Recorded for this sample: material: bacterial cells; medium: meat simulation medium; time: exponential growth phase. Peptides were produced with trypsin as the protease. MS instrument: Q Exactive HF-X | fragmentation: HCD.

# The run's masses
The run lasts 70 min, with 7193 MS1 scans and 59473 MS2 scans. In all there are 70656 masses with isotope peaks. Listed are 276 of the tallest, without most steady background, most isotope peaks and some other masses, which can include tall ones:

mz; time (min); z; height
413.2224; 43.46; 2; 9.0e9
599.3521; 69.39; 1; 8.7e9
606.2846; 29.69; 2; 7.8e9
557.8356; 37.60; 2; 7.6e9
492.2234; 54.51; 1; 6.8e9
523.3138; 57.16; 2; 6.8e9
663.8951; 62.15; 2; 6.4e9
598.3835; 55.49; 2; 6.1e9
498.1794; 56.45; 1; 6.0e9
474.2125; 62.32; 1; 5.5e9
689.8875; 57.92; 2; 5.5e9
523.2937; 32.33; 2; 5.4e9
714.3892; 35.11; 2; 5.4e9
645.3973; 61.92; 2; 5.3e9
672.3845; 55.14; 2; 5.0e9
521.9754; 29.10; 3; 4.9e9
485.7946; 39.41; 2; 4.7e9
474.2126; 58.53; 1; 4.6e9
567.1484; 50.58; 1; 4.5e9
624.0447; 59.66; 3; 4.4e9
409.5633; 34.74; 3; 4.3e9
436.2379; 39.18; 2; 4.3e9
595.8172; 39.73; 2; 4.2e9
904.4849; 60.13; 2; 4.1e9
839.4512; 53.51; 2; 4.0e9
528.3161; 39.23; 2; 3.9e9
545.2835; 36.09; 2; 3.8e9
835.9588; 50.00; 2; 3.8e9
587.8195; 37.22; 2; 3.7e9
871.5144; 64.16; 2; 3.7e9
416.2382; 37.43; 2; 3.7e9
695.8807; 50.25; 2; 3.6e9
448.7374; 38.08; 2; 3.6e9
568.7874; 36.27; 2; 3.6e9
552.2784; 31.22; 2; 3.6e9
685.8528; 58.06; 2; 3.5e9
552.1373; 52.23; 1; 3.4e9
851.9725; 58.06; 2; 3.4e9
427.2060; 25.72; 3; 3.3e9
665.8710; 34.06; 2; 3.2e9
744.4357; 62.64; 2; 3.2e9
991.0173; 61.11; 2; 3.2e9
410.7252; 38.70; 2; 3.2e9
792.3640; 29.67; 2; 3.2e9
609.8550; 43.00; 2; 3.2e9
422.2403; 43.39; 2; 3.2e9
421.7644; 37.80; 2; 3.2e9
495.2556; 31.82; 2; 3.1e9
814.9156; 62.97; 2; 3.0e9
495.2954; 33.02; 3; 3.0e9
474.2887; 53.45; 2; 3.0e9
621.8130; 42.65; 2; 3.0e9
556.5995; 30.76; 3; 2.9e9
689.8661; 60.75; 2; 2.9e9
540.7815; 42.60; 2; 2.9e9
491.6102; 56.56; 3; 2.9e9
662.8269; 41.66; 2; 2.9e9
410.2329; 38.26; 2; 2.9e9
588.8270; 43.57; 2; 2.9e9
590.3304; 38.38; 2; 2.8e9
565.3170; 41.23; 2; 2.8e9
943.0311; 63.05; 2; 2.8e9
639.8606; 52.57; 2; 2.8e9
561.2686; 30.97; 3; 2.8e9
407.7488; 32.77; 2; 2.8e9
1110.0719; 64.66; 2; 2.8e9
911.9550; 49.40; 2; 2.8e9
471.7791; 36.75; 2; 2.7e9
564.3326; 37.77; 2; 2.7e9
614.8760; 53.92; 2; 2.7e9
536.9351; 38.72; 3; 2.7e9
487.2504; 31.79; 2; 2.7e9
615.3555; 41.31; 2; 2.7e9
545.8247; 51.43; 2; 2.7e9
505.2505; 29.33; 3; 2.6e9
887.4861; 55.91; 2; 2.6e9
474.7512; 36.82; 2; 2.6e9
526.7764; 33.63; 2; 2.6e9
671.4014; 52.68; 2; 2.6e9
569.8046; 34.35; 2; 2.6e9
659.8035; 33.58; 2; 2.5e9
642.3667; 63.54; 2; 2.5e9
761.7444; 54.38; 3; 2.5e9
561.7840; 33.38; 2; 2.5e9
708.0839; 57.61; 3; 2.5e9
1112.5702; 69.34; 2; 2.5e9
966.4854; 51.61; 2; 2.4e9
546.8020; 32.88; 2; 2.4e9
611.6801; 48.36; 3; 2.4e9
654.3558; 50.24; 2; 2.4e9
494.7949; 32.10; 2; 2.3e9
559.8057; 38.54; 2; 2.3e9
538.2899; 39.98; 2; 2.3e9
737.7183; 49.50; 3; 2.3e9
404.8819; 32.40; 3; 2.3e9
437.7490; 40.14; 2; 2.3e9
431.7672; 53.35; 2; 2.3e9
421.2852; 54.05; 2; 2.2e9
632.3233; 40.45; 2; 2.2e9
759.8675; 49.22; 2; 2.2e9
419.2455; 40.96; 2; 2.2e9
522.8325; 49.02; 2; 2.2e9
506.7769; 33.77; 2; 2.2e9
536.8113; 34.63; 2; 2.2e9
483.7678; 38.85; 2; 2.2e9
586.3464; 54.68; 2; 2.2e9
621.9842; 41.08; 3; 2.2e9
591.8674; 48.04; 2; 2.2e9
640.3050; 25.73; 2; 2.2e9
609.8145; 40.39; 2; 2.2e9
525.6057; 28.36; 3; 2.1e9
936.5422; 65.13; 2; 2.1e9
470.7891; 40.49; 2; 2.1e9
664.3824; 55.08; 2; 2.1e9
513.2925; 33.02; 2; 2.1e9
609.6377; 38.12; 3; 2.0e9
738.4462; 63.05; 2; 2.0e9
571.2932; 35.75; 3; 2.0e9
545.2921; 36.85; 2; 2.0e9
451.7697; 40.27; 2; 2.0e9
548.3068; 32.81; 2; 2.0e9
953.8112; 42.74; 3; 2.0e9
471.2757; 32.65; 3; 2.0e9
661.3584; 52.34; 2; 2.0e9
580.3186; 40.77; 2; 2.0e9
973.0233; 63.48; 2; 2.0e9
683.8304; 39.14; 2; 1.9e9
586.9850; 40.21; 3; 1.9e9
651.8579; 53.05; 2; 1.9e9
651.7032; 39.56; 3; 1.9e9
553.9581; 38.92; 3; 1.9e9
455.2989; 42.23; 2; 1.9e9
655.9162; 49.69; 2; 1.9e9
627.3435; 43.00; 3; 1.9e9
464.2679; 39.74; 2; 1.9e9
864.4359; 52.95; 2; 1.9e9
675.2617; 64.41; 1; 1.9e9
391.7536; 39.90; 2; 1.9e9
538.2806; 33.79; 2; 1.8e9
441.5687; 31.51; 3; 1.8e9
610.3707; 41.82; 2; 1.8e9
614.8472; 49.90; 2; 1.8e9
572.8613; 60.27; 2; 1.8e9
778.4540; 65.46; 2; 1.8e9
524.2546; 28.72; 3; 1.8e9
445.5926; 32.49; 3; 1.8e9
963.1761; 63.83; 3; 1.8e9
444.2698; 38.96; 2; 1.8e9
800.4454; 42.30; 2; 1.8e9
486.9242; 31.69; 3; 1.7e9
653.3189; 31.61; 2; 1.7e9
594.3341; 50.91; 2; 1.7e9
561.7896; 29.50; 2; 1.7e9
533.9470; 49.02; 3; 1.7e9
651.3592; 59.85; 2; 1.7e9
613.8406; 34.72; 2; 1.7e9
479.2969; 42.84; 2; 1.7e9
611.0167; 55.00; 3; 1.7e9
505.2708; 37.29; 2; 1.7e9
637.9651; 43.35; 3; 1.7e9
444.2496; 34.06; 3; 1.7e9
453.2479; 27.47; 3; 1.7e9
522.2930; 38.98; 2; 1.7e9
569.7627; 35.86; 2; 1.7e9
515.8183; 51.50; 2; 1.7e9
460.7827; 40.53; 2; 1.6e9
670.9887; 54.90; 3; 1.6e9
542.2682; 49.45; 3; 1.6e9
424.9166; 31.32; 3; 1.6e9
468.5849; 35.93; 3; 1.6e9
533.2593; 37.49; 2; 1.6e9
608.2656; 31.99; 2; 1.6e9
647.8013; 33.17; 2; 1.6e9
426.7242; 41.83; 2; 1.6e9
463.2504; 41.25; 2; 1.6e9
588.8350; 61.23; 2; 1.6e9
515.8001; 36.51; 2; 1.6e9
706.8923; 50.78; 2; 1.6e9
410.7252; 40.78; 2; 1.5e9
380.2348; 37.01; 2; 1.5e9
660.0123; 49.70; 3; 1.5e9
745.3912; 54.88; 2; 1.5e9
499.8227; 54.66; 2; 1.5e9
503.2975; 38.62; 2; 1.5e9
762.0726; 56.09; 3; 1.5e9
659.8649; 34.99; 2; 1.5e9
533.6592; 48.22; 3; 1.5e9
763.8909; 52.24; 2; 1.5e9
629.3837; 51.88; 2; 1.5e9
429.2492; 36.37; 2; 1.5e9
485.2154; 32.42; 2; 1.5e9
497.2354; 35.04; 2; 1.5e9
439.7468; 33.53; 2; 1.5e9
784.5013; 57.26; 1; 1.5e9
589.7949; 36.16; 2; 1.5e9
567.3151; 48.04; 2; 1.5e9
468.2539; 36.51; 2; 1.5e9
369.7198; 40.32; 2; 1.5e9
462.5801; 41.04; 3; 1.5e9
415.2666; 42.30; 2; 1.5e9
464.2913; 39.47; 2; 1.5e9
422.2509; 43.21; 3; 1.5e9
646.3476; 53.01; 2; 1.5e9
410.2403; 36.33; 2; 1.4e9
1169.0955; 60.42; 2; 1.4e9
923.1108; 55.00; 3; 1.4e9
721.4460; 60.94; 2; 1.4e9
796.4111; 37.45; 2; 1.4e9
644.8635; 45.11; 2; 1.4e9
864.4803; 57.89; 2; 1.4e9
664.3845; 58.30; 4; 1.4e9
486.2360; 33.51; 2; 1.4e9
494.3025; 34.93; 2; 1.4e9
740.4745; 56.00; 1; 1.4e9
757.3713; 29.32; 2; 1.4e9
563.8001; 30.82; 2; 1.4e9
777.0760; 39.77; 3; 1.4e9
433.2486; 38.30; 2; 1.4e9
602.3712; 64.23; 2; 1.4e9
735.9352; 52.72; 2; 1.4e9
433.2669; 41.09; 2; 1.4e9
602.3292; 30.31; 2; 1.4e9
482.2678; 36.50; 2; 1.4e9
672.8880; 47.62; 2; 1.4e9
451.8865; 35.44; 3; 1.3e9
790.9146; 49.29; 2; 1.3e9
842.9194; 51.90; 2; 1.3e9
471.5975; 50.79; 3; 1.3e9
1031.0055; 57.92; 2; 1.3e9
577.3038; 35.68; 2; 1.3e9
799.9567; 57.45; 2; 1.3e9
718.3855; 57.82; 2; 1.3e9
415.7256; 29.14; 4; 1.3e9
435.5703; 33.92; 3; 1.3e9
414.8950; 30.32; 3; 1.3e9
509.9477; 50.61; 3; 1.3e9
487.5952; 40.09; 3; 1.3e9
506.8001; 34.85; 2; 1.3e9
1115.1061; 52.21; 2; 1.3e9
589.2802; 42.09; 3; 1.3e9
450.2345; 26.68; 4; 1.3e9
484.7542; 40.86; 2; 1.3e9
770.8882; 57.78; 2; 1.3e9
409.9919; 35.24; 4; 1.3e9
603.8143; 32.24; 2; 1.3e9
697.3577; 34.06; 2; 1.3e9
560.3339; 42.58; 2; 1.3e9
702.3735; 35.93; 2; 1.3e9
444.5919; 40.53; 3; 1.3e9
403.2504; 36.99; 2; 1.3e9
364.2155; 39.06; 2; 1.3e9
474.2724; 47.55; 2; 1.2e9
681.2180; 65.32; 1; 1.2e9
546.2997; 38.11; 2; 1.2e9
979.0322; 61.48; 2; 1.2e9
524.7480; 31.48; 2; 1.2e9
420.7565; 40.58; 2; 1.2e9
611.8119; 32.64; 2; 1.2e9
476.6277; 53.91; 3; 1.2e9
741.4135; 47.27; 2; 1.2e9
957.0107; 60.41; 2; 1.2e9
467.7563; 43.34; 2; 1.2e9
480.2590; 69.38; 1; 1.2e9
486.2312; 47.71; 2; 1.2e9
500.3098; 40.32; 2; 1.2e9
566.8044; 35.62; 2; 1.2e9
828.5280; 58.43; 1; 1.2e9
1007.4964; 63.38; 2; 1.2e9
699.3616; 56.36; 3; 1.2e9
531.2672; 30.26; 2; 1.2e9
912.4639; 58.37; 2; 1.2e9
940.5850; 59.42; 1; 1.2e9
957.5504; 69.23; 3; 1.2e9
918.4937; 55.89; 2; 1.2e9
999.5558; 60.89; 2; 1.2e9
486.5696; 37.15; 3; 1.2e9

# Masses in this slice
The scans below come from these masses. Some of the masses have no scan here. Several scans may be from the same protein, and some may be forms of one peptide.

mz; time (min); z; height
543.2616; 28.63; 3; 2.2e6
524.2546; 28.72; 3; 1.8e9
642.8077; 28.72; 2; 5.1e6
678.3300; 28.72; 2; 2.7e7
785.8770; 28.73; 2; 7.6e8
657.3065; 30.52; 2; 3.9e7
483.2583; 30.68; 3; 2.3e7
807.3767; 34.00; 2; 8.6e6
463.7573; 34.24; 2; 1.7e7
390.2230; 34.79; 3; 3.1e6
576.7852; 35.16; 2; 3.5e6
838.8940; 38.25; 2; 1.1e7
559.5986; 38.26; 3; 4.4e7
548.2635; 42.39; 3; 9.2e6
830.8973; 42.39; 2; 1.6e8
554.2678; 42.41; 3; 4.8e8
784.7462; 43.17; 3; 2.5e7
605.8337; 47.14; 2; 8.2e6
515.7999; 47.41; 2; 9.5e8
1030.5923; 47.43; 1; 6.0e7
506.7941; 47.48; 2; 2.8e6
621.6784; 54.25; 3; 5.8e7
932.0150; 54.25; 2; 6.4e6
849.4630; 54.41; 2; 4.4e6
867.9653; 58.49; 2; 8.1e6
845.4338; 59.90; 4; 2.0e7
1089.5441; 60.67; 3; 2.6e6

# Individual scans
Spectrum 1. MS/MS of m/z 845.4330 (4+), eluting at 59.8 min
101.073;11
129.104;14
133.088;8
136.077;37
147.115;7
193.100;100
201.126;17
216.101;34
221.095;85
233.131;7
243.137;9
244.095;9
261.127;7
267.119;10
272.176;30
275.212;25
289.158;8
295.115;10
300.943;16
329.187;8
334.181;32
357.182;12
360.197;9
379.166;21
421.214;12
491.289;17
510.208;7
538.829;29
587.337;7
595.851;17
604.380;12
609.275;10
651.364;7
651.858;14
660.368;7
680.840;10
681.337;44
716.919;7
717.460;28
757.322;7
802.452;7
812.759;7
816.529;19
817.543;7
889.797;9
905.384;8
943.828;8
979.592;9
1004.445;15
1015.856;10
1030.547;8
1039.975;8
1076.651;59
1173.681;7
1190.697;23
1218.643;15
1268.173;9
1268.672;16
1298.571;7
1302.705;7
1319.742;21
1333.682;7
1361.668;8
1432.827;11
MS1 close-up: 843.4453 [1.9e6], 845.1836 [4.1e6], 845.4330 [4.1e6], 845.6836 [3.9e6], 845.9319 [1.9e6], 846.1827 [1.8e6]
Best hit: GYLSQYMVTDNDKMEAVLENPYVLITDKK as its M+1 isotope (prob. 0.95)
From: Chaperonin GroEL (groL, A0A5F0MH59)
Ions assigned:
- 193.100: a2
- 221.095: b2
- 1076.651: y9
- 136.077: imm Y
- 216.101: int(SQ)
- 334.181: b3
- 538.829: y9(2+)
- 717.460: y6
- 275.212: y2
- 1190.697: y10
- 1319.742: y11
- 379.166: int(SQY)
- 816.529: y7
- 201.126: int(LS)
- 491.289: y4
- 595.851: y10(2+)
- 1268.672: y22(2+) M+1
- 1218.643: y21(2+)
- 651.858: y11-NH3(2+)
- 129.104: y1-H2O
- 604.380: y5
- 421.214: b4
- 357.182: int(LEN)
- 1432.827: y12
- 101.073: imm Q
- 267.119: int(YM-CO)
- 295.115: int(YM)
- 360.197: int(PYV)
- 1268.173: y22(2+)
- 243.137: int(LE)
- 979.592: y8
- 244.095: int(EN)
- 329.187: int(LSQ)
- 943.828: y24(3+)
- 1333.682: y23(2+)
- 147.115: y1
- 812.759: y21(3+)
- 1302.705: y11-NH3
- 233.131: int(PY-CO)
- 716.919: y12(2+)
- 660.368: y11(2+)
- 651.364: y11-H2O(2+)
- 510.208: int(SQYM)
- 587.337: y10-NH3(2+)
- 261.127: int(PY)

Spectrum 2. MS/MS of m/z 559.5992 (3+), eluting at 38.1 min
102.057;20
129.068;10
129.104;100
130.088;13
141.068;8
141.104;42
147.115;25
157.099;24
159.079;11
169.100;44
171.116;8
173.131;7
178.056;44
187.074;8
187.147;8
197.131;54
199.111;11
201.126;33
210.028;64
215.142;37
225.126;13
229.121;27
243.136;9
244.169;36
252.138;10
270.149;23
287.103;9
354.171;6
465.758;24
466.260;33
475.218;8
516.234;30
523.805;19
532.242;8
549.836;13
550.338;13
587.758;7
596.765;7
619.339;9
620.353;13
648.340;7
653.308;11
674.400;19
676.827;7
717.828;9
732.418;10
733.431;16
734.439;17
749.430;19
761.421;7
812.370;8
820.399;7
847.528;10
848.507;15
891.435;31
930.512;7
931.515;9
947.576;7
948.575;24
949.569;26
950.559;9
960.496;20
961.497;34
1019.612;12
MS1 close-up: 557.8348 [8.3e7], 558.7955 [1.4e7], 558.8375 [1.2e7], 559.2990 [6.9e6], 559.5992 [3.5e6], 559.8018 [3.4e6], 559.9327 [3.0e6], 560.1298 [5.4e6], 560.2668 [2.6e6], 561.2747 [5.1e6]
Best hit: EIELENHFENM(ox)GAK (prob. 0.99)
From: Chaperonin GroEL (groL, A0A5F0MH59)
Ions assigned:
- 129.104: y1-H2O
- 215.142: a2
- 201.126: y2-NH3
- 147.115: y1
- 102.057: a1
- 130.088: y1-NH3
- 225.126: b2-H2O
- 653.308: y11(2+)
- 717.828: y12(2+)
- 243.136: b2
- 532.242: y9(2+)
- 812.370: y7
- 475.218: y8(2+)
- 587.758: y10-H2O(2+)
- 596.765: y10(2+)
- 354.171: b3-H2O

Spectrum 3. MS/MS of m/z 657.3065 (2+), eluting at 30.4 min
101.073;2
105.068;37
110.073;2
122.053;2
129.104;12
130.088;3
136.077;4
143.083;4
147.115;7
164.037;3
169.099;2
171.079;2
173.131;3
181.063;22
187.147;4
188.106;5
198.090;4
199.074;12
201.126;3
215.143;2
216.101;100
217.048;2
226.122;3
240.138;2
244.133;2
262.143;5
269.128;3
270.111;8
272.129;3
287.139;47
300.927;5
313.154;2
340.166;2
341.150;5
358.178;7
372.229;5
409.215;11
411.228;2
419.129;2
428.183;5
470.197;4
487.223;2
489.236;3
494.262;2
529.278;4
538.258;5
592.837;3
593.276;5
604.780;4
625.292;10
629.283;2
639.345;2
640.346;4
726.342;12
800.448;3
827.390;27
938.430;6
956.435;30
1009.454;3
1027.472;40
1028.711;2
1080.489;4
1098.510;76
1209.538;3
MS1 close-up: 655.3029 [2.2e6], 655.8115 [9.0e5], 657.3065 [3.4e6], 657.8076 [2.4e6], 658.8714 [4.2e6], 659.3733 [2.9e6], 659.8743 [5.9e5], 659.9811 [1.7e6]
Best hit: SQAAETTSEFDK (prob. 0.99)
From: Chaperonin GroEL (groL, A0A5F0MH59)
Ions assigned:
- 216.101: b2
- 1098.510: y10
- 287.139: b3
- 1027.472: y9
- 956.435: y8
- 827.390: y7
- 129.104: y1-H2O
- 199.074: b2-NH3
- 726.342: y6
- 409.215: y3
- 625.292: y5
- 270.111: b3-NH3
- 358.178: b4
- 147.115: y1
- 938.430: y8-H2O
- 262.143: y2
- 188.106: a2
- 341.150: b4-NH3
- 538.258: y4
- 198.090: b2-H2O
- 604.780: y11-H2O(2+)
- 143.083: int(AA)
- 470.197: b5-NH3
- 269.128: b3-H2O
- 272.129: int(AAE)
- 1209.538: y11-NH3
- 130.088: y1-NH3
- 1009.454: y9-H2O
- 340.166: b4-H2O
- 101.073: imm Q
- 244.133: y2-H2O
- 487.223: b5

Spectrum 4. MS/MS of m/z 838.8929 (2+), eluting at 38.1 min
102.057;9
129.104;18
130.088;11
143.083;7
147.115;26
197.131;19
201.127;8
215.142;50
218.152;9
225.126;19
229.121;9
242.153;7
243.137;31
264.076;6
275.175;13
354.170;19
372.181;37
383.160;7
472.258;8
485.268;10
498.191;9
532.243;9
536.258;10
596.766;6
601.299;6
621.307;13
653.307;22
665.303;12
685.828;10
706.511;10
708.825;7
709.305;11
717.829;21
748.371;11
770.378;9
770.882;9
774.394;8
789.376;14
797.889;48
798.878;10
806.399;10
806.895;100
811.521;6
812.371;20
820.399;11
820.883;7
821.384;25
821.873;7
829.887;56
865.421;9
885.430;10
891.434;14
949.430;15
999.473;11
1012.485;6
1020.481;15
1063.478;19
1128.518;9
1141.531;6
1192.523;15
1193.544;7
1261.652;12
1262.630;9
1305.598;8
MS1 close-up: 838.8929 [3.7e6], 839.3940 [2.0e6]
The same neutral mass as scan 2, in a different charge state and at about the same time. The peaks in common include scan 2's b2, y1, y7, y9(2+), y10(2+), y11(2+) and y12(2+).
Best hit: EIELENHFENM(ox)GAK (prob. 0.99)
From: Chaperonin GroEL (groL, A0A5F0MH59)
Ions assigned:
- 806.895: prec-CH4SO(2+)
- 829.887: prec-H2O(2+)
- 215.142: a2
- 372.181: b3
- 243.137: b2
- 147.115: y1
- 653.307: y11(2+)
- 717.829: y12(2+)
- 812.371: y7
- 354.170: b3-H2O
- 1063.478: y9
- 225.126: b2-H2O
- 129.104: y1-H2O
- 949.430: y8
- 1192.523: y10
- 621.307: y11-CH4SO(2+)
- 275.175: y3
- 665.303: y6
- 999.473: y9-CH4SO
- 748.371: y7-CH4SO
- 130.088: y1-NH3
- 485.268: b4
- 885.430: y8-CH4SO
- 685.828: y12-CH4SO(2+)
- 536.258: y5
- 865.421: b7
- 218.152: y2
- 532.243: y9(2+)
- 1128.518: y10-CH4SO
- 102.057: a1
- 1305.598: y11
- 201.127: y2-NH3
- 472.258: y5-CH4SO
- 708.825: y12-H2O(2+)
- 1141.531: b9
- 601.299: y6-CH4SO
- 1012.485: b8
- 596.766: y10(2+)

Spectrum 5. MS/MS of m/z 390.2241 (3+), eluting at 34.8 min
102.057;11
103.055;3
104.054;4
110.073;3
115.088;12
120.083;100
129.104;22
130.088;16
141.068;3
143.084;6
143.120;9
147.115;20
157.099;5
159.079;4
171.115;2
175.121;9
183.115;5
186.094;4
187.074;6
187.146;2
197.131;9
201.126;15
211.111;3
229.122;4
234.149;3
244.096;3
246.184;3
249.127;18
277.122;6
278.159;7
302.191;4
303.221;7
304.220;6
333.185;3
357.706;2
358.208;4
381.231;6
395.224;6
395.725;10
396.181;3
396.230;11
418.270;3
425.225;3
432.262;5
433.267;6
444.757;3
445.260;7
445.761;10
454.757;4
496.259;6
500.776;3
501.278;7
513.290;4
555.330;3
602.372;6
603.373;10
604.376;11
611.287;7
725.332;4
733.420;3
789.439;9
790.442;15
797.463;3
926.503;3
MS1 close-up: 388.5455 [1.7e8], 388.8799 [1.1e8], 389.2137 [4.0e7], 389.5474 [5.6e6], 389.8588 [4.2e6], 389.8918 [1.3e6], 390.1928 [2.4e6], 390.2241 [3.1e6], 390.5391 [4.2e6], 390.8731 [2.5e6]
Best hit: AAVEELHAISK as its M+1 isotope (prob. 0.99)
From: Chaperonin GroEL (groL, A0A5F0MH59)
Ions assigned:
- 129.104: y1-H2O
- 147.115: y1
- 130.088: y1-NH3
- 201.126: y4-NH3(2+)
- 115.088: a2
- 102.057: imm E
- 143.084: b2
- 454.757: y8-H2O(2+)
- 513.290: y9(2+)
- 110.073: imm H
- 797.463: y7
- 926.503: y8
- 234.149: y2
- 555.330: y5
- 418.270: y4

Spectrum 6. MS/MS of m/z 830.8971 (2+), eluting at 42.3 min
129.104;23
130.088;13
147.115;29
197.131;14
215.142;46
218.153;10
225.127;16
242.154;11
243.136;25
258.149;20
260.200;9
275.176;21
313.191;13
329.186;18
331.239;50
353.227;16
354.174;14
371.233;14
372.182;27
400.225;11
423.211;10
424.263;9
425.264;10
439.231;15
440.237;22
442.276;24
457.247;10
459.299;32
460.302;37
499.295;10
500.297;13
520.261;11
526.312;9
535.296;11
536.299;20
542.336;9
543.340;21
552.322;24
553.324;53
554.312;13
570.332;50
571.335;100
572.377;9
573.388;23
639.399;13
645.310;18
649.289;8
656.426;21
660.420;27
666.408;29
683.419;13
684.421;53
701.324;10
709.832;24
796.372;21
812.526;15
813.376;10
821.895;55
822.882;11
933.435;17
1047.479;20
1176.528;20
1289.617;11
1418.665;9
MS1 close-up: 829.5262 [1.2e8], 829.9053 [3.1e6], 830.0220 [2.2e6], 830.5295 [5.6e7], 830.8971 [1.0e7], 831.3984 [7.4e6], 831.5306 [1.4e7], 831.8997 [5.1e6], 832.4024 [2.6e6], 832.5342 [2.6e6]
Compared with scan 4, the neutral mass is about 15.99 Da lighter. Recurring here: that scan's b2, b3, y1, y2 and y3. Shifted by that mass: scan 4's y5 to 520.261, y7 to 796.372, y8 to 933.435, y9 to 1047.479, y10 to 1176.528.
Best hit: EIELENHFENMGAK (prob. 0.99)
From: Chaperonin GroEL (groL, A0A5F0MH59)
Ions assigned:
- 821.895: prec-H2O(2+)
- 215.142: a2
- 147.115: y1
- 372.182: b3
- 243.136: b2
- 709.832: y12(2+)
- 129.104: y1-H2O
- 796.372: y7
- 275.176: y3
- 258.149: y3-NH3
- 1176.528: y10
- 1047.479: y9
- 645.310: y11(2+)
- 933.435: y8
- 225.127: b2-H2O
- 354.174: b3-H2O
- 130.088: y1-NH3
- 1289.617: y11
- 520.261: y5
- 701.324: y12-NH3(2+)
- 218.153: y2
- 1418.665: y12

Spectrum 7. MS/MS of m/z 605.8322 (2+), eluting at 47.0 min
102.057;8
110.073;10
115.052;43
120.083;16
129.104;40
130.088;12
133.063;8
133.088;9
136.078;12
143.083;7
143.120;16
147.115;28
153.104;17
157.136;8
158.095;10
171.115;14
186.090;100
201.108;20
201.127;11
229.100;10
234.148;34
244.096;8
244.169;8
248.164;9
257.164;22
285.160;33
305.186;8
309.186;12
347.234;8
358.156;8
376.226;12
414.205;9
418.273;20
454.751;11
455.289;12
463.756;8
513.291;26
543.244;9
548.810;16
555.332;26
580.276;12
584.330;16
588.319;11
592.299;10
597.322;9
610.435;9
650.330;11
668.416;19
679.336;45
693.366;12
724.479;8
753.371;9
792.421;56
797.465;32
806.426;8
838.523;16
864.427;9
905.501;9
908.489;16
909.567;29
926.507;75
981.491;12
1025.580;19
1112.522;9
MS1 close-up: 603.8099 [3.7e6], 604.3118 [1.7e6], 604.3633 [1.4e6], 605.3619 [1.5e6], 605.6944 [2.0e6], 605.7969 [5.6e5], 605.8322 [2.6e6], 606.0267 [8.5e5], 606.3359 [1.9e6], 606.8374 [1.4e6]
Best hit: (carb)-AAVEELHAISK (prob. 0.90)
From: Chaperonin GroEL (groL, A0A5F0MH59)
Ions assigned:
- 186.090: b2
- 926.507: y8
- 115.052: b1
- 129.104: y1-H2O
- 234.148: y2
- 285.160: b3
- 797.465: y7
- 147.115: y1
- 513.291: y9(2+)
- 555.332: y5
- 257.164: a3
- 418.273: y4
- 668.416: y6
- 1025.580: y9
- 548.810: y10(2+)
- 143.120: int(AV-CO)
- 908.489: y8-H2O
- 171.115: int(AV)
- 130.088: y1-NH3
- 201.127: int(IS)
- 454.751: y8-H2O(2+)
- 158.095: a2
- 110.073: imm H
- 864.427: b8
- 543.244: b5
- 414.205: b4
- 597.322: prec-NH3(2+)
- 102.057: imm E
- 347.234: y3
- 463.756: y8(2+)

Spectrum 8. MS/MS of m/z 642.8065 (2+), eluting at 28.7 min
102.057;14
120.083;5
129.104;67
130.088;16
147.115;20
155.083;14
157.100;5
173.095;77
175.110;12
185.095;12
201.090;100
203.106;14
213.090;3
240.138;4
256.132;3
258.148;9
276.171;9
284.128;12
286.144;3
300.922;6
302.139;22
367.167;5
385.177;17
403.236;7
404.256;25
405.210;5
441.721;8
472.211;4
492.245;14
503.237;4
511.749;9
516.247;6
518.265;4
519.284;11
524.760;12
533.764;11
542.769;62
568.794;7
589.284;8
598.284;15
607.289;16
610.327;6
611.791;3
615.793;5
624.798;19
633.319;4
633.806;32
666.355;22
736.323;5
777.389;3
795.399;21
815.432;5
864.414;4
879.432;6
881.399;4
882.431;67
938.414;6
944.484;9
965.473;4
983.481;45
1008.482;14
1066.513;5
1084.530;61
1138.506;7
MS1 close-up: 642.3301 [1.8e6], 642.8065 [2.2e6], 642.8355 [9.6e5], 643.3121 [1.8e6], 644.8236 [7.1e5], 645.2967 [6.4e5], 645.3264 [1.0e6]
Best hit: AETTSEFDKEK (prob. 0.99)
From: Chaperonin GroEL (groL, A0A5F0MH59)
Ions assigned:
- 201.090: b2
- 173.095: a2
- 129.104: y1-H2O
- 882.431: y7
- 542.769: y9(2+)
- 1084.530: y9
- 983.481: y8
- 633.806: prec-H2O(2+)
- 404.256: y3
- 666.355: y5
- 302.139: b3
- 795.399: y6
- 147.115: y1
- 385.177: b4-H2O
- 607.289: y10(2+)
- 130.088: y1-NH3
- 598.284: y10-H2O(2+)
- 102.057: imm E
- 492.245: y8(2+)
- 203.106: int(TT)
- 175.110: int(TT-CO)
- 185.095: int(TT-H2O)
- 284.128: b3-H2O
- 533.764: y9-H2O(2+)
- 519.284: y4
- 258.148: y2-H2O
- 441.721: y7(2+)
- 1138.506: b10
- 1066.513: y9-H2O
- 120.083: imm F
- 864.414: y7-H2O
- 965.473: y8-H2O
- 472.211: b5-H2O
- 777.389: y6-H2O

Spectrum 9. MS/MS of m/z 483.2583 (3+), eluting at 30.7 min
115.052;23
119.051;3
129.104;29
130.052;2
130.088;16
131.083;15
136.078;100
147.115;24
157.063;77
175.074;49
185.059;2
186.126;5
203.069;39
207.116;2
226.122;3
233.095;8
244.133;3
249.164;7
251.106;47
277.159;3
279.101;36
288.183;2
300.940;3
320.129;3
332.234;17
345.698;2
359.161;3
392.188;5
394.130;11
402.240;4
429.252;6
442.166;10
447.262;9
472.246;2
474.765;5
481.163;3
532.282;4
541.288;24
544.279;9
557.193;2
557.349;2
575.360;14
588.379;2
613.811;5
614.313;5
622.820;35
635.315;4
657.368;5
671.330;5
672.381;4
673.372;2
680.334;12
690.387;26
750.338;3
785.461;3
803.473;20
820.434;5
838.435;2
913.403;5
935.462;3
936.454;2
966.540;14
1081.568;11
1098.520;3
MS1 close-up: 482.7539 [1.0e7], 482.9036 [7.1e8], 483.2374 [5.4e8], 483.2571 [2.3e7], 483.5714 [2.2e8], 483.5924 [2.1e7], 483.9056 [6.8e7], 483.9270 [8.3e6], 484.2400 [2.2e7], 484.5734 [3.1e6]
Best hit: no reliable match

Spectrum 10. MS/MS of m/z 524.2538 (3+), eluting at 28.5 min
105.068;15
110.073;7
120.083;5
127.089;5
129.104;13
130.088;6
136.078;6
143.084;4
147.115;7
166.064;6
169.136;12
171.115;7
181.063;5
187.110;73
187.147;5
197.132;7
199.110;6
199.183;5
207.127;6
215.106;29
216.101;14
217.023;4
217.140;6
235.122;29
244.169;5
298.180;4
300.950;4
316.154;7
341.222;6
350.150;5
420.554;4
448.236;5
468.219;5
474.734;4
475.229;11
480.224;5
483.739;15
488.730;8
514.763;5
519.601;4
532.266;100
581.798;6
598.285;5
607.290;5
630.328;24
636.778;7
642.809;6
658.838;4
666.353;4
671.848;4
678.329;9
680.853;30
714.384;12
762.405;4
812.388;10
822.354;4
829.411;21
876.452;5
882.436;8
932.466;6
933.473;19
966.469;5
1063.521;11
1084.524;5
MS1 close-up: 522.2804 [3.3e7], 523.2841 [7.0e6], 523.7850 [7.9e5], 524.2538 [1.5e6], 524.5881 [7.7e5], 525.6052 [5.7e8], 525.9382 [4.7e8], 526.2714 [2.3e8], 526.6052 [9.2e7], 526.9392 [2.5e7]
Against scan 3, the neutral mass is about 257.14 Da heavier. Recurring here: scan 3's b2 and y1. Moved by the same mass: scan 3's y3 to 666.353 (y5 here), y5 to 882.436 (y7 here), y7 to 1084.524 (y9 here).
Best hit: SQAAETTSEFDKEK (prob. 0.90)
From: Chaperonin GroEL (groL, A0A5F0MH59)
Ions assigned:
- 216.101: b2
- 129.104: y1-H2O
- 678.329: y12(2+)
- 882.436: y7
- 147.115: y1
- 642.809: y11(2+)
- 130.088: y1-NH3
- 598.285: y10-H2O(2+)
- 1084.524: y9
- 120.083: imm F
- 607.290: y10(2+)
- 666.353: y5

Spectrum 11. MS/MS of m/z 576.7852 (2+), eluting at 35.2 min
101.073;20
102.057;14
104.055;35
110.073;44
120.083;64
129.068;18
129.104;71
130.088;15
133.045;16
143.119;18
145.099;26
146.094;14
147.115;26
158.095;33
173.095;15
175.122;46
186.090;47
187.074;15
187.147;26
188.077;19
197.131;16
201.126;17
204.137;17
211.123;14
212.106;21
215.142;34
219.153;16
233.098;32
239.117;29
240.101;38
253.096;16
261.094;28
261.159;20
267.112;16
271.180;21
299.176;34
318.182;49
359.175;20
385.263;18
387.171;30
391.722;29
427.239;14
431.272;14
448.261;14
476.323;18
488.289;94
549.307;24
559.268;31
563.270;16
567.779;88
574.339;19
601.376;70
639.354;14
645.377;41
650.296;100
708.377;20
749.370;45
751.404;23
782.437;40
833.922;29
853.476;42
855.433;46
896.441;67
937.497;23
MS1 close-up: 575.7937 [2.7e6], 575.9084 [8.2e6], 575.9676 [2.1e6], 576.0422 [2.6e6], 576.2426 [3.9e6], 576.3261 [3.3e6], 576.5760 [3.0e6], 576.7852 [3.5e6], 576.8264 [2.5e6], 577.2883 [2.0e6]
Best hit: QQFVSMQER (prob. 0.99)
From: YxjI (MX635_01280, A0AAW8R5K4)
Ions assigned:
- 650.296: y5
- 567.779: prec-H2O(2+)
- 896.441: y7
- 120.083: imm F
- 175.122: y1
- 749.370: y6
- 240.101: b2-NH3
- 104.055: imm M
- 158.095: y1-NH3
- 387.171: b3-NH3
- 239.117: b2-H2O
- 101.073: a1
- 563.270: y4
- 102.057: imm E
Likely interfering peptide: GAGISETYTVR, 2+, precursor 577.30. Ions: b2 129.068, b3 186.090, b4 299.176, y5 639.354, y7 855.433

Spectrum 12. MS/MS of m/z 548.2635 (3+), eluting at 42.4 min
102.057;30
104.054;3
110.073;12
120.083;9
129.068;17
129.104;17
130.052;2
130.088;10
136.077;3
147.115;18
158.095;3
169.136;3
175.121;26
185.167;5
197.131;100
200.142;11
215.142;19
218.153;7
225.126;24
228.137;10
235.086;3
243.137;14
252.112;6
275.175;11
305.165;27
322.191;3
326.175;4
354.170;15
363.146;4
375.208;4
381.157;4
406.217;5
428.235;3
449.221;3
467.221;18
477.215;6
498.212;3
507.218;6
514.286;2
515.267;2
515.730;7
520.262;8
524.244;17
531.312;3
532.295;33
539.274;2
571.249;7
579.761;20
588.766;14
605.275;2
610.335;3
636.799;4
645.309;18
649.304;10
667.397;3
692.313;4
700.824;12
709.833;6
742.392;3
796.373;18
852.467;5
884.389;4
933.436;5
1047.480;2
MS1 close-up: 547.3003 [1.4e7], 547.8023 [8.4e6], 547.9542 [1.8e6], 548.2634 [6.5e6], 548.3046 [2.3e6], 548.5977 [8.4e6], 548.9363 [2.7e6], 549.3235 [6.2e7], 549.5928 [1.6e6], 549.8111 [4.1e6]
Compared with scan 6, the neutral mass is about 18.01 Da lighter. The peaks in common include scan 6's y1, y2, y3, y5, y7, y8, y9 and y11(2+). Moved by the same mass, divided by the ion's charge: scan 6's b3 to 354.170, y12(2+) to 700.824.
Best hit: EIE(-h2o)LENHFENMGAK (prob. 0.80)
From: Chaperonin GroEL (groL, A0A5F0MH59), if the peptide is right
Ions assigned:
- 102.057: a1
- 225.126: b2-H2O
- 579.761: y10-H2O(2+)
- 215.142: a2
- 645.309: y11(2+)
- 147.115: y1
- 796.373: y7
- 467.221: y8(2+)
- 524.244: y9(2+)
- 129.104: y1-H2O
- 129.068: int(GA)
- 354.170: b3
- 588.766: y10(2+)
- 243.137: b2
- 110.073: imm H
- 700.824: y12(2+)
- 275.175: y3
- 200.142: y2-H2O
- 130.088: y1-NH3
- 649.304: y6
- 120.083: imm F
- 520.262: y5
- 515.730: y9-NH3(2+)
- 218.153: y2
- 252.112: int(NH)
- 933.436: y8
- 406.217: y4
- 363.146: int(ENH-H2O)
- 692.313: y12-NH3(2+)
- 326.175: a3
- 381.157: int(ENH)
- 636.799: y11-NH3(2+)
- 104.054: imm M
- 1047.480: y9

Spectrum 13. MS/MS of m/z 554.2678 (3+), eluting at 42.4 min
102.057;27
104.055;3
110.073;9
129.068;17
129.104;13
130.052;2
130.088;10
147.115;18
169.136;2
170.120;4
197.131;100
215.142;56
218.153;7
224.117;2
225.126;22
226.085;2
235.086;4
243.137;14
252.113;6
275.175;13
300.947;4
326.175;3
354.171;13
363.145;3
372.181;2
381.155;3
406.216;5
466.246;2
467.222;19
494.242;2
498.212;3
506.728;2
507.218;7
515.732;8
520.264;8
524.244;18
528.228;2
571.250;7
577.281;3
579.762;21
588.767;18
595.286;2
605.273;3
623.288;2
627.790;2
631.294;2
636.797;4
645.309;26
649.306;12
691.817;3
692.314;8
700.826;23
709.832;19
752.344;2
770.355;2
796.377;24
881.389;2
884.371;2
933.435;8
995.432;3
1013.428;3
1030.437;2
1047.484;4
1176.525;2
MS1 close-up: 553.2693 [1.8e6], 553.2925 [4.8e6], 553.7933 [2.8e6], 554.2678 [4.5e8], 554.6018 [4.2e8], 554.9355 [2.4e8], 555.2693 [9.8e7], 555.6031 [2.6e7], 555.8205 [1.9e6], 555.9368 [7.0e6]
Same neutral mass as scan 6, at another charge and at about the same time. The peaks in common include scan 6's y3, y5, y7, y8, y9, y10, y11(2+) and y12(2+).
Best hit: EIELENHFENMGAK (prob. 0.99)
From: Chaperonin GroEL (groL, A0A5F0MH59)
Ions assigned:
- 215.142: a2
- 102.057: a1
- 645.309: y11(2+)
- 796.377: y7
- 700.826: y12-H2O(2+)
- 225.126: b2-H2O
- 579.762: y10-H2O(2+)
- 467.222: y8(2+)
- 709.832: y12(2+)
- 524.244: y9(2+)
- 588.767: y10(2+)
- 147.115: y1
- 129.068: int(GA)
- 243.137: b2
- 129.104: y1-H2O
- 275.175: y3
- 354.171: b3-H2O
- 649.306: y6
- 130.088: y1-NH3
- 110.073: imm H
- 933.435: y8
- 515.732: y9-NH3(2+)
- 520.264: y5
- 218.153: y2
- 252.113: int(NH)
- 406.216: y4
- 1047.484: y9
- 636.797: y11-NH3(2+)
- 104.055: imm M
- 381.155: int(ENH)
- 363.145: int(ENH-H2O)
- 528.228: int(ENHF)
- 372.181: b3
- 631.294: y6-H2O
- 224.117: int(NH-CO)
- 494.242: int(LENH)
- 1176.525: y10

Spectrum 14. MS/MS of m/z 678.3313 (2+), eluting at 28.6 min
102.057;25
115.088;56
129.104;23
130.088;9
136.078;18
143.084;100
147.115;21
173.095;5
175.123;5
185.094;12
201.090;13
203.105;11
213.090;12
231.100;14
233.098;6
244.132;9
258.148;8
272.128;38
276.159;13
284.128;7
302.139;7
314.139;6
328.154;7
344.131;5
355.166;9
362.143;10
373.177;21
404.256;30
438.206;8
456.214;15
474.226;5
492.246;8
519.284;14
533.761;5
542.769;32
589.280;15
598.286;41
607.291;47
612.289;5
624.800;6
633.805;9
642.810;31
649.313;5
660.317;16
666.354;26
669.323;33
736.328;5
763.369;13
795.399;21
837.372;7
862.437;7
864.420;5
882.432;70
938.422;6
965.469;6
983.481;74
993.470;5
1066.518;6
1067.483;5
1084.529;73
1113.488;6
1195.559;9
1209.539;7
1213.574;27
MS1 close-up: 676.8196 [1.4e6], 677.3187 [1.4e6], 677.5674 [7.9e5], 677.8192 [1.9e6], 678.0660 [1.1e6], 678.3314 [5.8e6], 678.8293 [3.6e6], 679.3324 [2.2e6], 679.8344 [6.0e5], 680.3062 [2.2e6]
Against scan 8, this peptide measures about 71.05 Da heavier. The two peak together, so the shorter may have broken off the longer in the ion source. Recurring here: that scan's y5, y6, y7, y8, y8(2+), y9, y9(2+) and y10(2+). Moved by the same mass: that scan's b10 to 1209.539 (b11 here).
Best hit: AAETTSEFDKEK (prob. 0.99)
From: Chaperonin GroEL (groL, A0A5F0MH59)
Ions assigned:
- 143.084: b2
- 983.481: y8
- 1084.529: y9
- 882.432: y7
- 115.088: a2
- 607.291: y10(2+)
- 598.286: y10-H2O(2+)
- 272.128: b3
- 669.323: prec-H2O(2+)
- 542.769: y9(2+)
- 642.810: y11(2+)
- 404.256: y3
- 1213.574: y10
- 666.354: y5
- 102.057: imm E
- 129.104: y1-H2O
- 373.177: b4
- 147.115: y1
- 795.399: y6
- 456.214: b5-H2O
- 519.284: y4
- 231.100: int(ET)
- 201.090: int(AE)
- 276.159: y2
- 213.090: int(ET-H2O)
- 185.094: int(TT-H2O)
- 203.105: int(TT)
- 130.088: y1-NH3
- 633.805: y11-H2O(2+)
- 355.166: b4-H2O
- 244.132: a3
- 1195.559: y10-H2O
- 258.148: y2-H2O
- 492.246: y8(2+)
- 302.139: int(AET)
- 837.372: b8
- 1209.539: b11
- 284.128: int(AET-H2O)
- 1066.518: y9-H2O
- 965.469: y8-H2O
- 864.420: y7-H2O
- 173.095: int(AE-CO)
- 533.761: y9-H2O(2+)
- 474.226: b5

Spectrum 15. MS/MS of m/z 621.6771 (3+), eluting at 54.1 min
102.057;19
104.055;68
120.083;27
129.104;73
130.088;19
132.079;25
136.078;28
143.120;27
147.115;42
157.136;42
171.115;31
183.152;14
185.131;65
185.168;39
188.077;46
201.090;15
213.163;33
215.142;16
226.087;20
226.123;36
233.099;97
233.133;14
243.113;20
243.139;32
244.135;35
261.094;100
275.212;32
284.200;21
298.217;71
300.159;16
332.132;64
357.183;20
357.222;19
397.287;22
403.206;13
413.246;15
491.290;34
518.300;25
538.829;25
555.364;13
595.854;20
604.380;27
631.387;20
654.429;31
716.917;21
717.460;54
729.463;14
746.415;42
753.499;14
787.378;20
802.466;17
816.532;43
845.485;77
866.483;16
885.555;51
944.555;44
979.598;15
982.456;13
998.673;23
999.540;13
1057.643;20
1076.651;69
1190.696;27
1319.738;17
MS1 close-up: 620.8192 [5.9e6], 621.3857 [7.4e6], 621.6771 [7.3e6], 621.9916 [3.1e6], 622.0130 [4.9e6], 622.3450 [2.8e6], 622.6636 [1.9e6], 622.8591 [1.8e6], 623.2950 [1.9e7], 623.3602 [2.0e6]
Best hit: MEAVLENPYVLITDKK (prob. 0.99)
From: Chaperonin GroEL (groL, A0A5F0MH59)
Ions assigned:
- 261.094: b2
- 233.099: a2
- 129.104: y1-H2O
- 1076.651: y9
- 104.055: imm M
- 332.132: b3
- 717.460: y6
- 816.532: y7
- 147.115: y1
- 491.290: y4
- 275.212: y2
- 136.078: imm Y
- 604.380: y5
- 1190.696: y10
- 538.829: y9(2+)
- 284.200: int(AVL)
- 716.917: y12(2+)
- 357.183: int(LEN)
- 595.854: y10(2+)
- 787.378: b7
- 130.088: y1-NH3
- 102.057: imm E
- 1319.738: y11
- 300.159: int(EAV)
- 979.598: y8
- 413.246: int(EAVL)
Likely interfering peptide: ALLVVDIGGSAVK, 2+, precursor 621.39. Ions: b2 185.131, b3 298.217, b4 397.287, y6 518.300, y7 631.387, y8 746.415, y9 845.485, y10 944.555, y11 1057.643

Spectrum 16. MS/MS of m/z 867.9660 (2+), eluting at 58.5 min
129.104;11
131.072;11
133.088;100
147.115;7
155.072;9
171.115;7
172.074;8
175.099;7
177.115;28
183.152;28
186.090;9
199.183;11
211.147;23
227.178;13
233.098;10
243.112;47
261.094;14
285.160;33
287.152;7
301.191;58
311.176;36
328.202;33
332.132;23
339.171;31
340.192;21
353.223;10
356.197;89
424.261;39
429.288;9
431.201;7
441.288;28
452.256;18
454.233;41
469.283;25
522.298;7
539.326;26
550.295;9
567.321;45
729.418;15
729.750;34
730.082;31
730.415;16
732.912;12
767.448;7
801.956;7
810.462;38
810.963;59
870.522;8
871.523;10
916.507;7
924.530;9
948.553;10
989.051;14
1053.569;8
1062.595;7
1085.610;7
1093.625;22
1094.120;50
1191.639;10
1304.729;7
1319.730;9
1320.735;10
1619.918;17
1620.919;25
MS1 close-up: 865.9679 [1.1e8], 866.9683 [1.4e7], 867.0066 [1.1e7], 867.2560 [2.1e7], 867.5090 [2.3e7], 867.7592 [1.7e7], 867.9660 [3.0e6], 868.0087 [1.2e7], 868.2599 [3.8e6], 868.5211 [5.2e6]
Relative to scan 15, the neutral mass is about 128.09 Da lighter. The peaks in common include that scan's b2, b3 and y1. Shifted by that mass: scan 15's y9 to 948.553 (y8 here), y10 to 1062.595 (y9 here), y11 to 1191.639 (y10 here).
Best hit: MEAVLENPYVLITDK (prob. 0.90)
From: Chaperonin GroEL (groL, A0A5F0MH59)
Ions assigned:
- 332.132: b3
- 261.094: b2
- 129.104: y1-H2O
- 233.098: a2
- 1191.639: y10
- 948.553: y8
- 1304.729: y11
- 1062.595: y9
- 147.115: y1
- 431.201: b4

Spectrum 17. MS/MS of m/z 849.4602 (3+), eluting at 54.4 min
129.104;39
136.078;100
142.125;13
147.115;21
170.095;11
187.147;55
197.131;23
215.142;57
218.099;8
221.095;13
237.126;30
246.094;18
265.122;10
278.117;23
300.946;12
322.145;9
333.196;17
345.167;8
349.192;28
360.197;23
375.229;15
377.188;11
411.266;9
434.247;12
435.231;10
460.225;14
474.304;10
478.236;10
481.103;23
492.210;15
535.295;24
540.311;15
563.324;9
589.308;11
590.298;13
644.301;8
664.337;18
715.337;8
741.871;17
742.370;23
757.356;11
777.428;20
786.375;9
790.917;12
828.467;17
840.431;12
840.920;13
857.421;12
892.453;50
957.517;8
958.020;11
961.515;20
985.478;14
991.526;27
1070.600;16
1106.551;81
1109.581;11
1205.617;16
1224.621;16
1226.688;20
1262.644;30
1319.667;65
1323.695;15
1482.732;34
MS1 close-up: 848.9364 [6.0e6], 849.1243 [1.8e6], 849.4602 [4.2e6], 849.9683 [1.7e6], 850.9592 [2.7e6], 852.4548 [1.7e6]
Best hit: no reliable match

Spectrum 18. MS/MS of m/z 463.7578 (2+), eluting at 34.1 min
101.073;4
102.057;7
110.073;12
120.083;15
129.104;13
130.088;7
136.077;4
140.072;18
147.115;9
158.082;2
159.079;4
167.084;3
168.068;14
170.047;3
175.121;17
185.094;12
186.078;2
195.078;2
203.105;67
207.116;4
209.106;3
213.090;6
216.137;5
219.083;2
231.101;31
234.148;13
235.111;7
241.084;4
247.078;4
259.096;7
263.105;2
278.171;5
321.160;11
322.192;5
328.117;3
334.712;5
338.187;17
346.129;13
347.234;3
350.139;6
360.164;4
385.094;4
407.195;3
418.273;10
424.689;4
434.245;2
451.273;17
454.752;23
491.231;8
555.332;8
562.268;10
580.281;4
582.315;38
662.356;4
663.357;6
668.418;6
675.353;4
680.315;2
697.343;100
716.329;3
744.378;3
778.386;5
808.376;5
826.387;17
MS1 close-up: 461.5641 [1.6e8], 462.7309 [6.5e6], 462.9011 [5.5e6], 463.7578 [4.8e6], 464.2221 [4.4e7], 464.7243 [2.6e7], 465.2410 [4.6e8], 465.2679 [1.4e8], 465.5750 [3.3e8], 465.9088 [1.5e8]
Relative to scan 7, this peptide measures about 284.15 Da lighter. Recurring here: that scan's y1, y2, y3, y4, y5 and y6. Shifted by that mass: that scan's b5 to 259.096 (b2 here), b8 to 580.281 (b5 here).
Best hit: EELHAISK (prob. 0.99)
From: Chaperonin GroEL (groL, A0A5F0MH59)
Ions assigned:
- 231.101: a2
- 454.752: prec-H2O(2+)
- 129.104: y1-H2O
- 234.148: y2
- 110.073: imm H
- 562.268: b5-H2O
- 418.273: y4
- 147.115: y1
- 555.332: y5
- 491.231: b4-H2O
- 102.057: a1
- 259.096: b2
- 130.088: y1-NH3
- 668.418: y6
- 322.192: int(LHA)
- 278.171: y5(2+)
- 216.137: y2-H2O
- 334.712: y6(2+)
- 675.353: b6-H2O
- 241.084: b2-H2O
- 580.281: b5
- 347.234: y3

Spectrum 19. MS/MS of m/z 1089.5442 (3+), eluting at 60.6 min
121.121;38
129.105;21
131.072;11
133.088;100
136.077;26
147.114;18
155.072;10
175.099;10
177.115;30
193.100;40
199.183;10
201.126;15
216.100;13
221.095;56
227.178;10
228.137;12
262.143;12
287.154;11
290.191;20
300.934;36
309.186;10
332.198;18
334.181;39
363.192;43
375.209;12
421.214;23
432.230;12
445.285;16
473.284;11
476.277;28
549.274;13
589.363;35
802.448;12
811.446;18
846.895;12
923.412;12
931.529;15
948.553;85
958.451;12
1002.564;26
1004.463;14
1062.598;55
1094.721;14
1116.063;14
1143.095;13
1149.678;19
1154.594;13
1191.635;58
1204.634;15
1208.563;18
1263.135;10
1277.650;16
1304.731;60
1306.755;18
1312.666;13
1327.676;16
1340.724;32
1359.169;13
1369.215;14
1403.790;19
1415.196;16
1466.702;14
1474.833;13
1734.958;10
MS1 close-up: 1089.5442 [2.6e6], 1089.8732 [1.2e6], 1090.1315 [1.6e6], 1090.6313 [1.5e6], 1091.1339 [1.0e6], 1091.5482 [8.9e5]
Best hit: GYLSQYM(ox)VTDNDKMEAVLENPYVLITDK as its M+1 isotope (prob. 0.98)
From: Chaperonin GroEL (groL, A0A5F0MH59)
Ions assigned:
- 948.553: y8
- 1304.731: y11
- 1191.635: y10
- 221.095: b2
- 1062.598: y9
- 363.192: y3
- 193.100: a2
- 334.181: b3
- 589.363: y5
- 476.277: y4
- 136.077: imm Y
- 421.214: b4
- 129.105: y1-H2O
- 1403.790: y12
- 147.114: y1
- 1277.650: y22(2+)
- 931.529: y8-NH3
- 201.126: int(LS)
- 216.100: int(SQ)
- 1359.169: y23(2+)
- 1154.594: y20(2+)
- 549.274: b5
- 1474.833: y13
- 802.448: y14(2+)
- 958.451: b8
- 262.143: y2
- 473.284: int(PYVL)
- 199.183: int(LI-CO)
- 227.178: int(LI)

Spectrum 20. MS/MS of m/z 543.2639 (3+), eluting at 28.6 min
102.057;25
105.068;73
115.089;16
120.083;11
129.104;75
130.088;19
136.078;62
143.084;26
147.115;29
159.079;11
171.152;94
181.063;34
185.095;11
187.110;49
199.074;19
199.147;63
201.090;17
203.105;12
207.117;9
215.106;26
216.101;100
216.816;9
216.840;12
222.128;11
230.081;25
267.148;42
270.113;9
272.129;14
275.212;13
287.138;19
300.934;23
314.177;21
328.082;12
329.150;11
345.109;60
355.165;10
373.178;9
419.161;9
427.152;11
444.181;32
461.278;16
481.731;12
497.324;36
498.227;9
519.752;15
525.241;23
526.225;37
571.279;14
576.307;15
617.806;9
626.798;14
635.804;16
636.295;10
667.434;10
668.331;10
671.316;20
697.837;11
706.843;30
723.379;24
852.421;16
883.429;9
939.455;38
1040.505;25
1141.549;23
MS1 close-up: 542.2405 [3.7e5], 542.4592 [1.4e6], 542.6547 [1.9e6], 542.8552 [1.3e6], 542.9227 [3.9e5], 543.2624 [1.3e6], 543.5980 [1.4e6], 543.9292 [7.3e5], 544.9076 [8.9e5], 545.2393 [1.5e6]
Compared with scan 10, this peptide measures about 57.03 Da heavier. Recurring here: that scan's b2 and y1. Moved by the same mass, divided by the ion's charge: scan 10's y5 to 723.379, y7 to 939.455, y9 to 1141.549, y10(2+) to 635.804, y11(2+) to 671.316.
Best hit: SQAAETTSEFDK(cam)EK (prob. 0.60); else SQAAETTSEFDKE(cam)K (prob. 0.10)
From: Chaperonin GroEL (groL, A0A5F0MH59), if the peptide is right
Ions assigned for the leading candidate:
- 216.101: b2
- 129.104: y1-H2O
- 939.455: y7
- 706.843: y12(2+)
- 147.115: y1
- 102.057: imm E
- 1040.505: y8
- 723.379: y5
- 1141.549: y9
- 671.316: y11(2+)
- 287.138: b3
- 130.088: y1-NH3
- 199.074: b2-NH3
- 852.421: y6
- 635.804: y10(2+)
- 461.278: y3
- 576.307: y4
- 272.129: int(AAE)
- 571.279: y9(2+)
- 626.798: y10-H2O(2+)
- 120.083: imm F
- 697.837: y12-H2O(2+)
- 373.178: int(AAET)
- 270.113: b3-NH3

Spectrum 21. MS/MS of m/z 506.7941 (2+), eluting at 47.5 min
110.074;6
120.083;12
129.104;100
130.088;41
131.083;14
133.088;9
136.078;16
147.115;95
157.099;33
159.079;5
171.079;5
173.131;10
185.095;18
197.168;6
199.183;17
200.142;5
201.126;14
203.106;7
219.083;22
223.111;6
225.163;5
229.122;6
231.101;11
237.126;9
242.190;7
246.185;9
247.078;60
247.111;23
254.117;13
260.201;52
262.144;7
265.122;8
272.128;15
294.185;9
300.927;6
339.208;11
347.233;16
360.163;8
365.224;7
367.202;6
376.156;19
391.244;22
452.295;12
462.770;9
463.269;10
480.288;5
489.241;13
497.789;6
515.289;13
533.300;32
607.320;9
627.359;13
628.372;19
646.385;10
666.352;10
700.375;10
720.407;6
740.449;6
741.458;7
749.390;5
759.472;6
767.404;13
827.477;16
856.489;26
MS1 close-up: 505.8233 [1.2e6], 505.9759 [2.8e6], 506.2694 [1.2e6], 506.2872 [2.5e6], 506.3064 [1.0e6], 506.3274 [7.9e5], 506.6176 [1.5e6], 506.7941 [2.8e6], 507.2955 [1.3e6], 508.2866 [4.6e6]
Best hit: GVD(-h2o)ILADTVK (prob. 0.75); else GVDILAD(-h2o)TVK (prob. 0.10)
From: Chaperonin GroEL (groL, A0A5F0MH59)
Ions assigned for the leading candidate:
- 129.104: a2
- 147.115: y1
- 130.088: y1-NH3
- 157.099: b2
- 533.300: y5
- 856.489: y8
- 628.372: y6-H2O
- 347.233: y3
- 201.126: int(TV)
- 515.289: y5-H2O
- 254.117: b3
- 767.404: b8
- 452.295: a5
- 339.208: a4
- 646.385: y6
- 666.352: b7
- 173.131: int(TV-CO)
- 246.185: y2
- 741.458: y7-H2O
- 367.202: b4
- 497.789: prec-H2O(2+)
- 759.472: y7
- 480.288: b5
- 749.390: b8-H2O

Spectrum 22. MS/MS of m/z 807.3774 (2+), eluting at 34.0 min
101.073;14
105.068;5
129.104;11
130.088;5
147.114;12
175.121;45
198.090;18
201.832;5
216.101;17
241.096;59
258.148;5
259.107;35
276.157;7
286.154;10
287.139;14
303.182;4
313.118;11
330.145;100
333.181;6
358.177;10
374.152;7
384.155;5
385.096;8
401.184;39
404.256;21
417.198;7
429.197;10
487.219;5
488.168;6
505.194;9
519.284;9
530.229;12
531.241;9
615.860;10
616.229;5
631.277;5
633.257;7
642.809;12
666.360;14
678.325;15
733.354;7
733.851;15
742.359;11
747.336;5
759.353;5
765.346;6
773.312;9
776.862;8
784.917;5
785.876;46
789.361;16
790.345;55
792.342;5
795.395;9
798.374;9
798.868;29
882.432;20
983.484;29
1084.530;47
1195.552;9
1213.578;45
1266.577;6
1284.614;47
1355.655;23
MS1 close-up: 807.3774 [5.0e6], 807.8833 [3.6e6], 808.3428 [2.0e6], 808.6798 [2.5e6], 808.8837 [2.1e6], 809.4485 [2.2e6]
Compared with scan 10, the neutral mass is about 43.00 Da heavier. Recurring here: scan 10's y1, y5, y7, y9, y11(2+) and y12(2+). Shifted by that mass: that scan's b2 to 259.107.
Best hit: (carb)-SQAAETTSEFDKEK (prob. 0.90)
From: Chaperonin GroEL (groL, A0A5F0MH59)
Ions assigned:
- 330.145: b3
- 241.096: b2-H2O
- 1284.614: y11
- 1084.530: y9
- 1213.578: y10
- 401.184: b4
- 259.107: b2
- 798.868: prec-NH3(2+)
- 983.484: y8
- 1355.655: y12
- 404.256: y3
- 882.432: y7
- 733.851: y13-NH3(2+)
- 678.325: y12(2+)
- 101.073: imm Q
- 666.360: y5
- 642.809: y11(2+)
- 147.114: y1
- 530.229: b5
- 742.359: y13(2+)
- 313.118: b3-NH3
- 129.104: y1-H2O
- 519.284: y4
- 795.395: y6
- 798.374: prec-H2O(2+)
- 276.157: y2
- 733.354: y13-H2O(2+)
- 258.148: y2-H2O
- 384.155: b4-NH3
- 631.277: b6
- 130.088: y1-NH3

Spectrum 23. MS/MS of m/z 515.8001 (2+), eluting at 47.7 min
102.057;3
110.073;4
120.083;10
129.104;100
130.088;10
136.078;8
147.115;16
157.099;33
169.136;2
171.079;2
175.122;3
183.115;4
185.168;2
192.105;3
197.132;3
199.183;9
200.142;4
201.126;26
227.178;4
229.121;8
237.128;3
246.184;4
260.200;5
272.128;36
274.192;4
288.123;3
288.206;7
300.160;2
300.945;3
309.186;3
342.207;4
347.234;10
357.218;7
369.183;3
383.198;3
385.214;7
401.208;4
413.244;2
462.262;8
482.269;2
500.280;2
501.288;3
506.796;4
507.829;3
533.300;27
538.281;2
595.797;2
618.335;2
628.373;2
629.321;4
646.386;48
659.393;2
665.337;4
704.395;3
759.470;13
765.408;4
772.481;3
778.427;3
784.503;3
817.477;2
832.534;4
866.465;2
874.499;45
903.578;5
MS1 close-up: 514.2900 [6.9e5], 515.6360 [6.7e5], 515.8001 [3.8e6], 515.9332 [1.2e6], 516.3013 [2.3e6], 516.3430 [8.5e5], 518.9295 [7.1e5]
Best hit: GVDILADTVK (prob. 0.99)
From: Chaperonin GroEL (groL, A0A5F0MH59)
Ions assigned:
- 129.104: a2
- 646.386: y6
- 874.499: y8
- 272.128: b3
- 157.099: b2
- 533.300: y5
- 201.126: int(TV)
- 147.115: y1
- 759.470: y7
- 347.234: y3
- 130.088: y1-NH3
- 199.183: int(IL-CO)
- 229.121: int(DI)
- 462.262: y4
- 357.218: a4
- 385.214: b4
- 227.178: int(IL)
- 401.208: int(LADT)
- 246.184: y2
- 183.115: int(TV-H2O)
- 342.207: int(DIL)
- 506.796: prec-H2O(2+)
- 288.123: int(ADT)
- 866.465: b9-H2O
- 413.244: int(DILA)
- 300.160: int(LAD)
- 628.373: y6-H2O

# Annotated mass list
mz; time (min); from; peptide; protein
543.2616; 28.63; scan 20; SQAAETTSEFDK(cam)EK (uncertain); groL, if the peptide is right
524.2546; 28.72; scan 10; SQAAETTSEFDKEK; groL
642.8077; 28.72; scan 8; AETTSEFDKEK; groL
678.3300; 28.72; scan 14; AAETTSEFDKEK; groL
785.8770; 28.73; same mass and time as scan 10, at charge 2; SQAAETTSEFDKEK; groL
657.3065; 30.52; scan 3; SQAAETTSEFDK; groL
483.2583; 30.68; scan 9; unknown; -
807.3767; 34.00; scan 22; (carb)-SQAAETTSEFDKEK; groL
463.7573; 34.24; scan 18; EELHAISK; groL
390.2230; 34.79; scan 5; AAVEELHAISK as its M+1 isotope; groL
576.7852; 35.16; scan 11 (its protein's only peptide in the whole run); QQFVSMQER; YxjI (A0AAW8R5K4) (rests on one peptide)
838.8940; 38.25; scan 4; EIELENHFENM(ox)GAK; groL
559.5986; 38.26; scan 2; EIELENHFENM(ox)GAK; groL
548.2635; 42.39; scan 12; EIE(-h2o)LENHFENMGAK (uncertain); groL, if the peptide is right
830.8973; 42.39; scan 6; EIELENHFENMGAK; groL
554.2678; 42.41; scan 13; EIELENHFENMGAK; groL
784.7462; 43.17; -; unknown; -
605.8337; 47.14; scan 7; (carb)-AAVEELHAISK; groL
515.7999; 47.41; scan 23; GVDILADTVK; groL
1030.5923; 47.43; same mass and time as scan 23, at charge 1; GVDILADTVK; groL
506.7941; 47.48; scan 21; GVD(-h2o)ILADTVK (site uncertain); groL
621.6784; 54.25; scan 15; MEAVLENPYVLITDKK; groL
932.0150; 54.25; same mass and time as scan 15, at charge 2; MEAVLENPYVLITDKK; groL
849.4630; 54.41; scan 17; unknown; -
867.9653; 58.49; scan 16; MEAVLENPYVLITDK; groL
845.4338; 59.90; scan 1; GYLSQYMVTDNDKMEAVLENPYVLITDKK as its M+1 isotope; groL
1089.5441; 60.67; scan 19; GYLSQYM(ox)VTDNDKMEAVLENPYVLITDK as its M+1 isotope; groL

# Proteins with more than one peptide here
- Scans 1, 2, 3, 4, 5, 6, 7, 8, 10, 13, 14, 15, 16, 18, 19, 21, 22 and 23: 12 peptides of Chaperonin GroEL (groL, A0A5F0MH59). These scans cover residues 18-27, 58-71, 125-135, 196-224 and 349-362 of its 542 residues. Scans 12 and 20 may belong here too.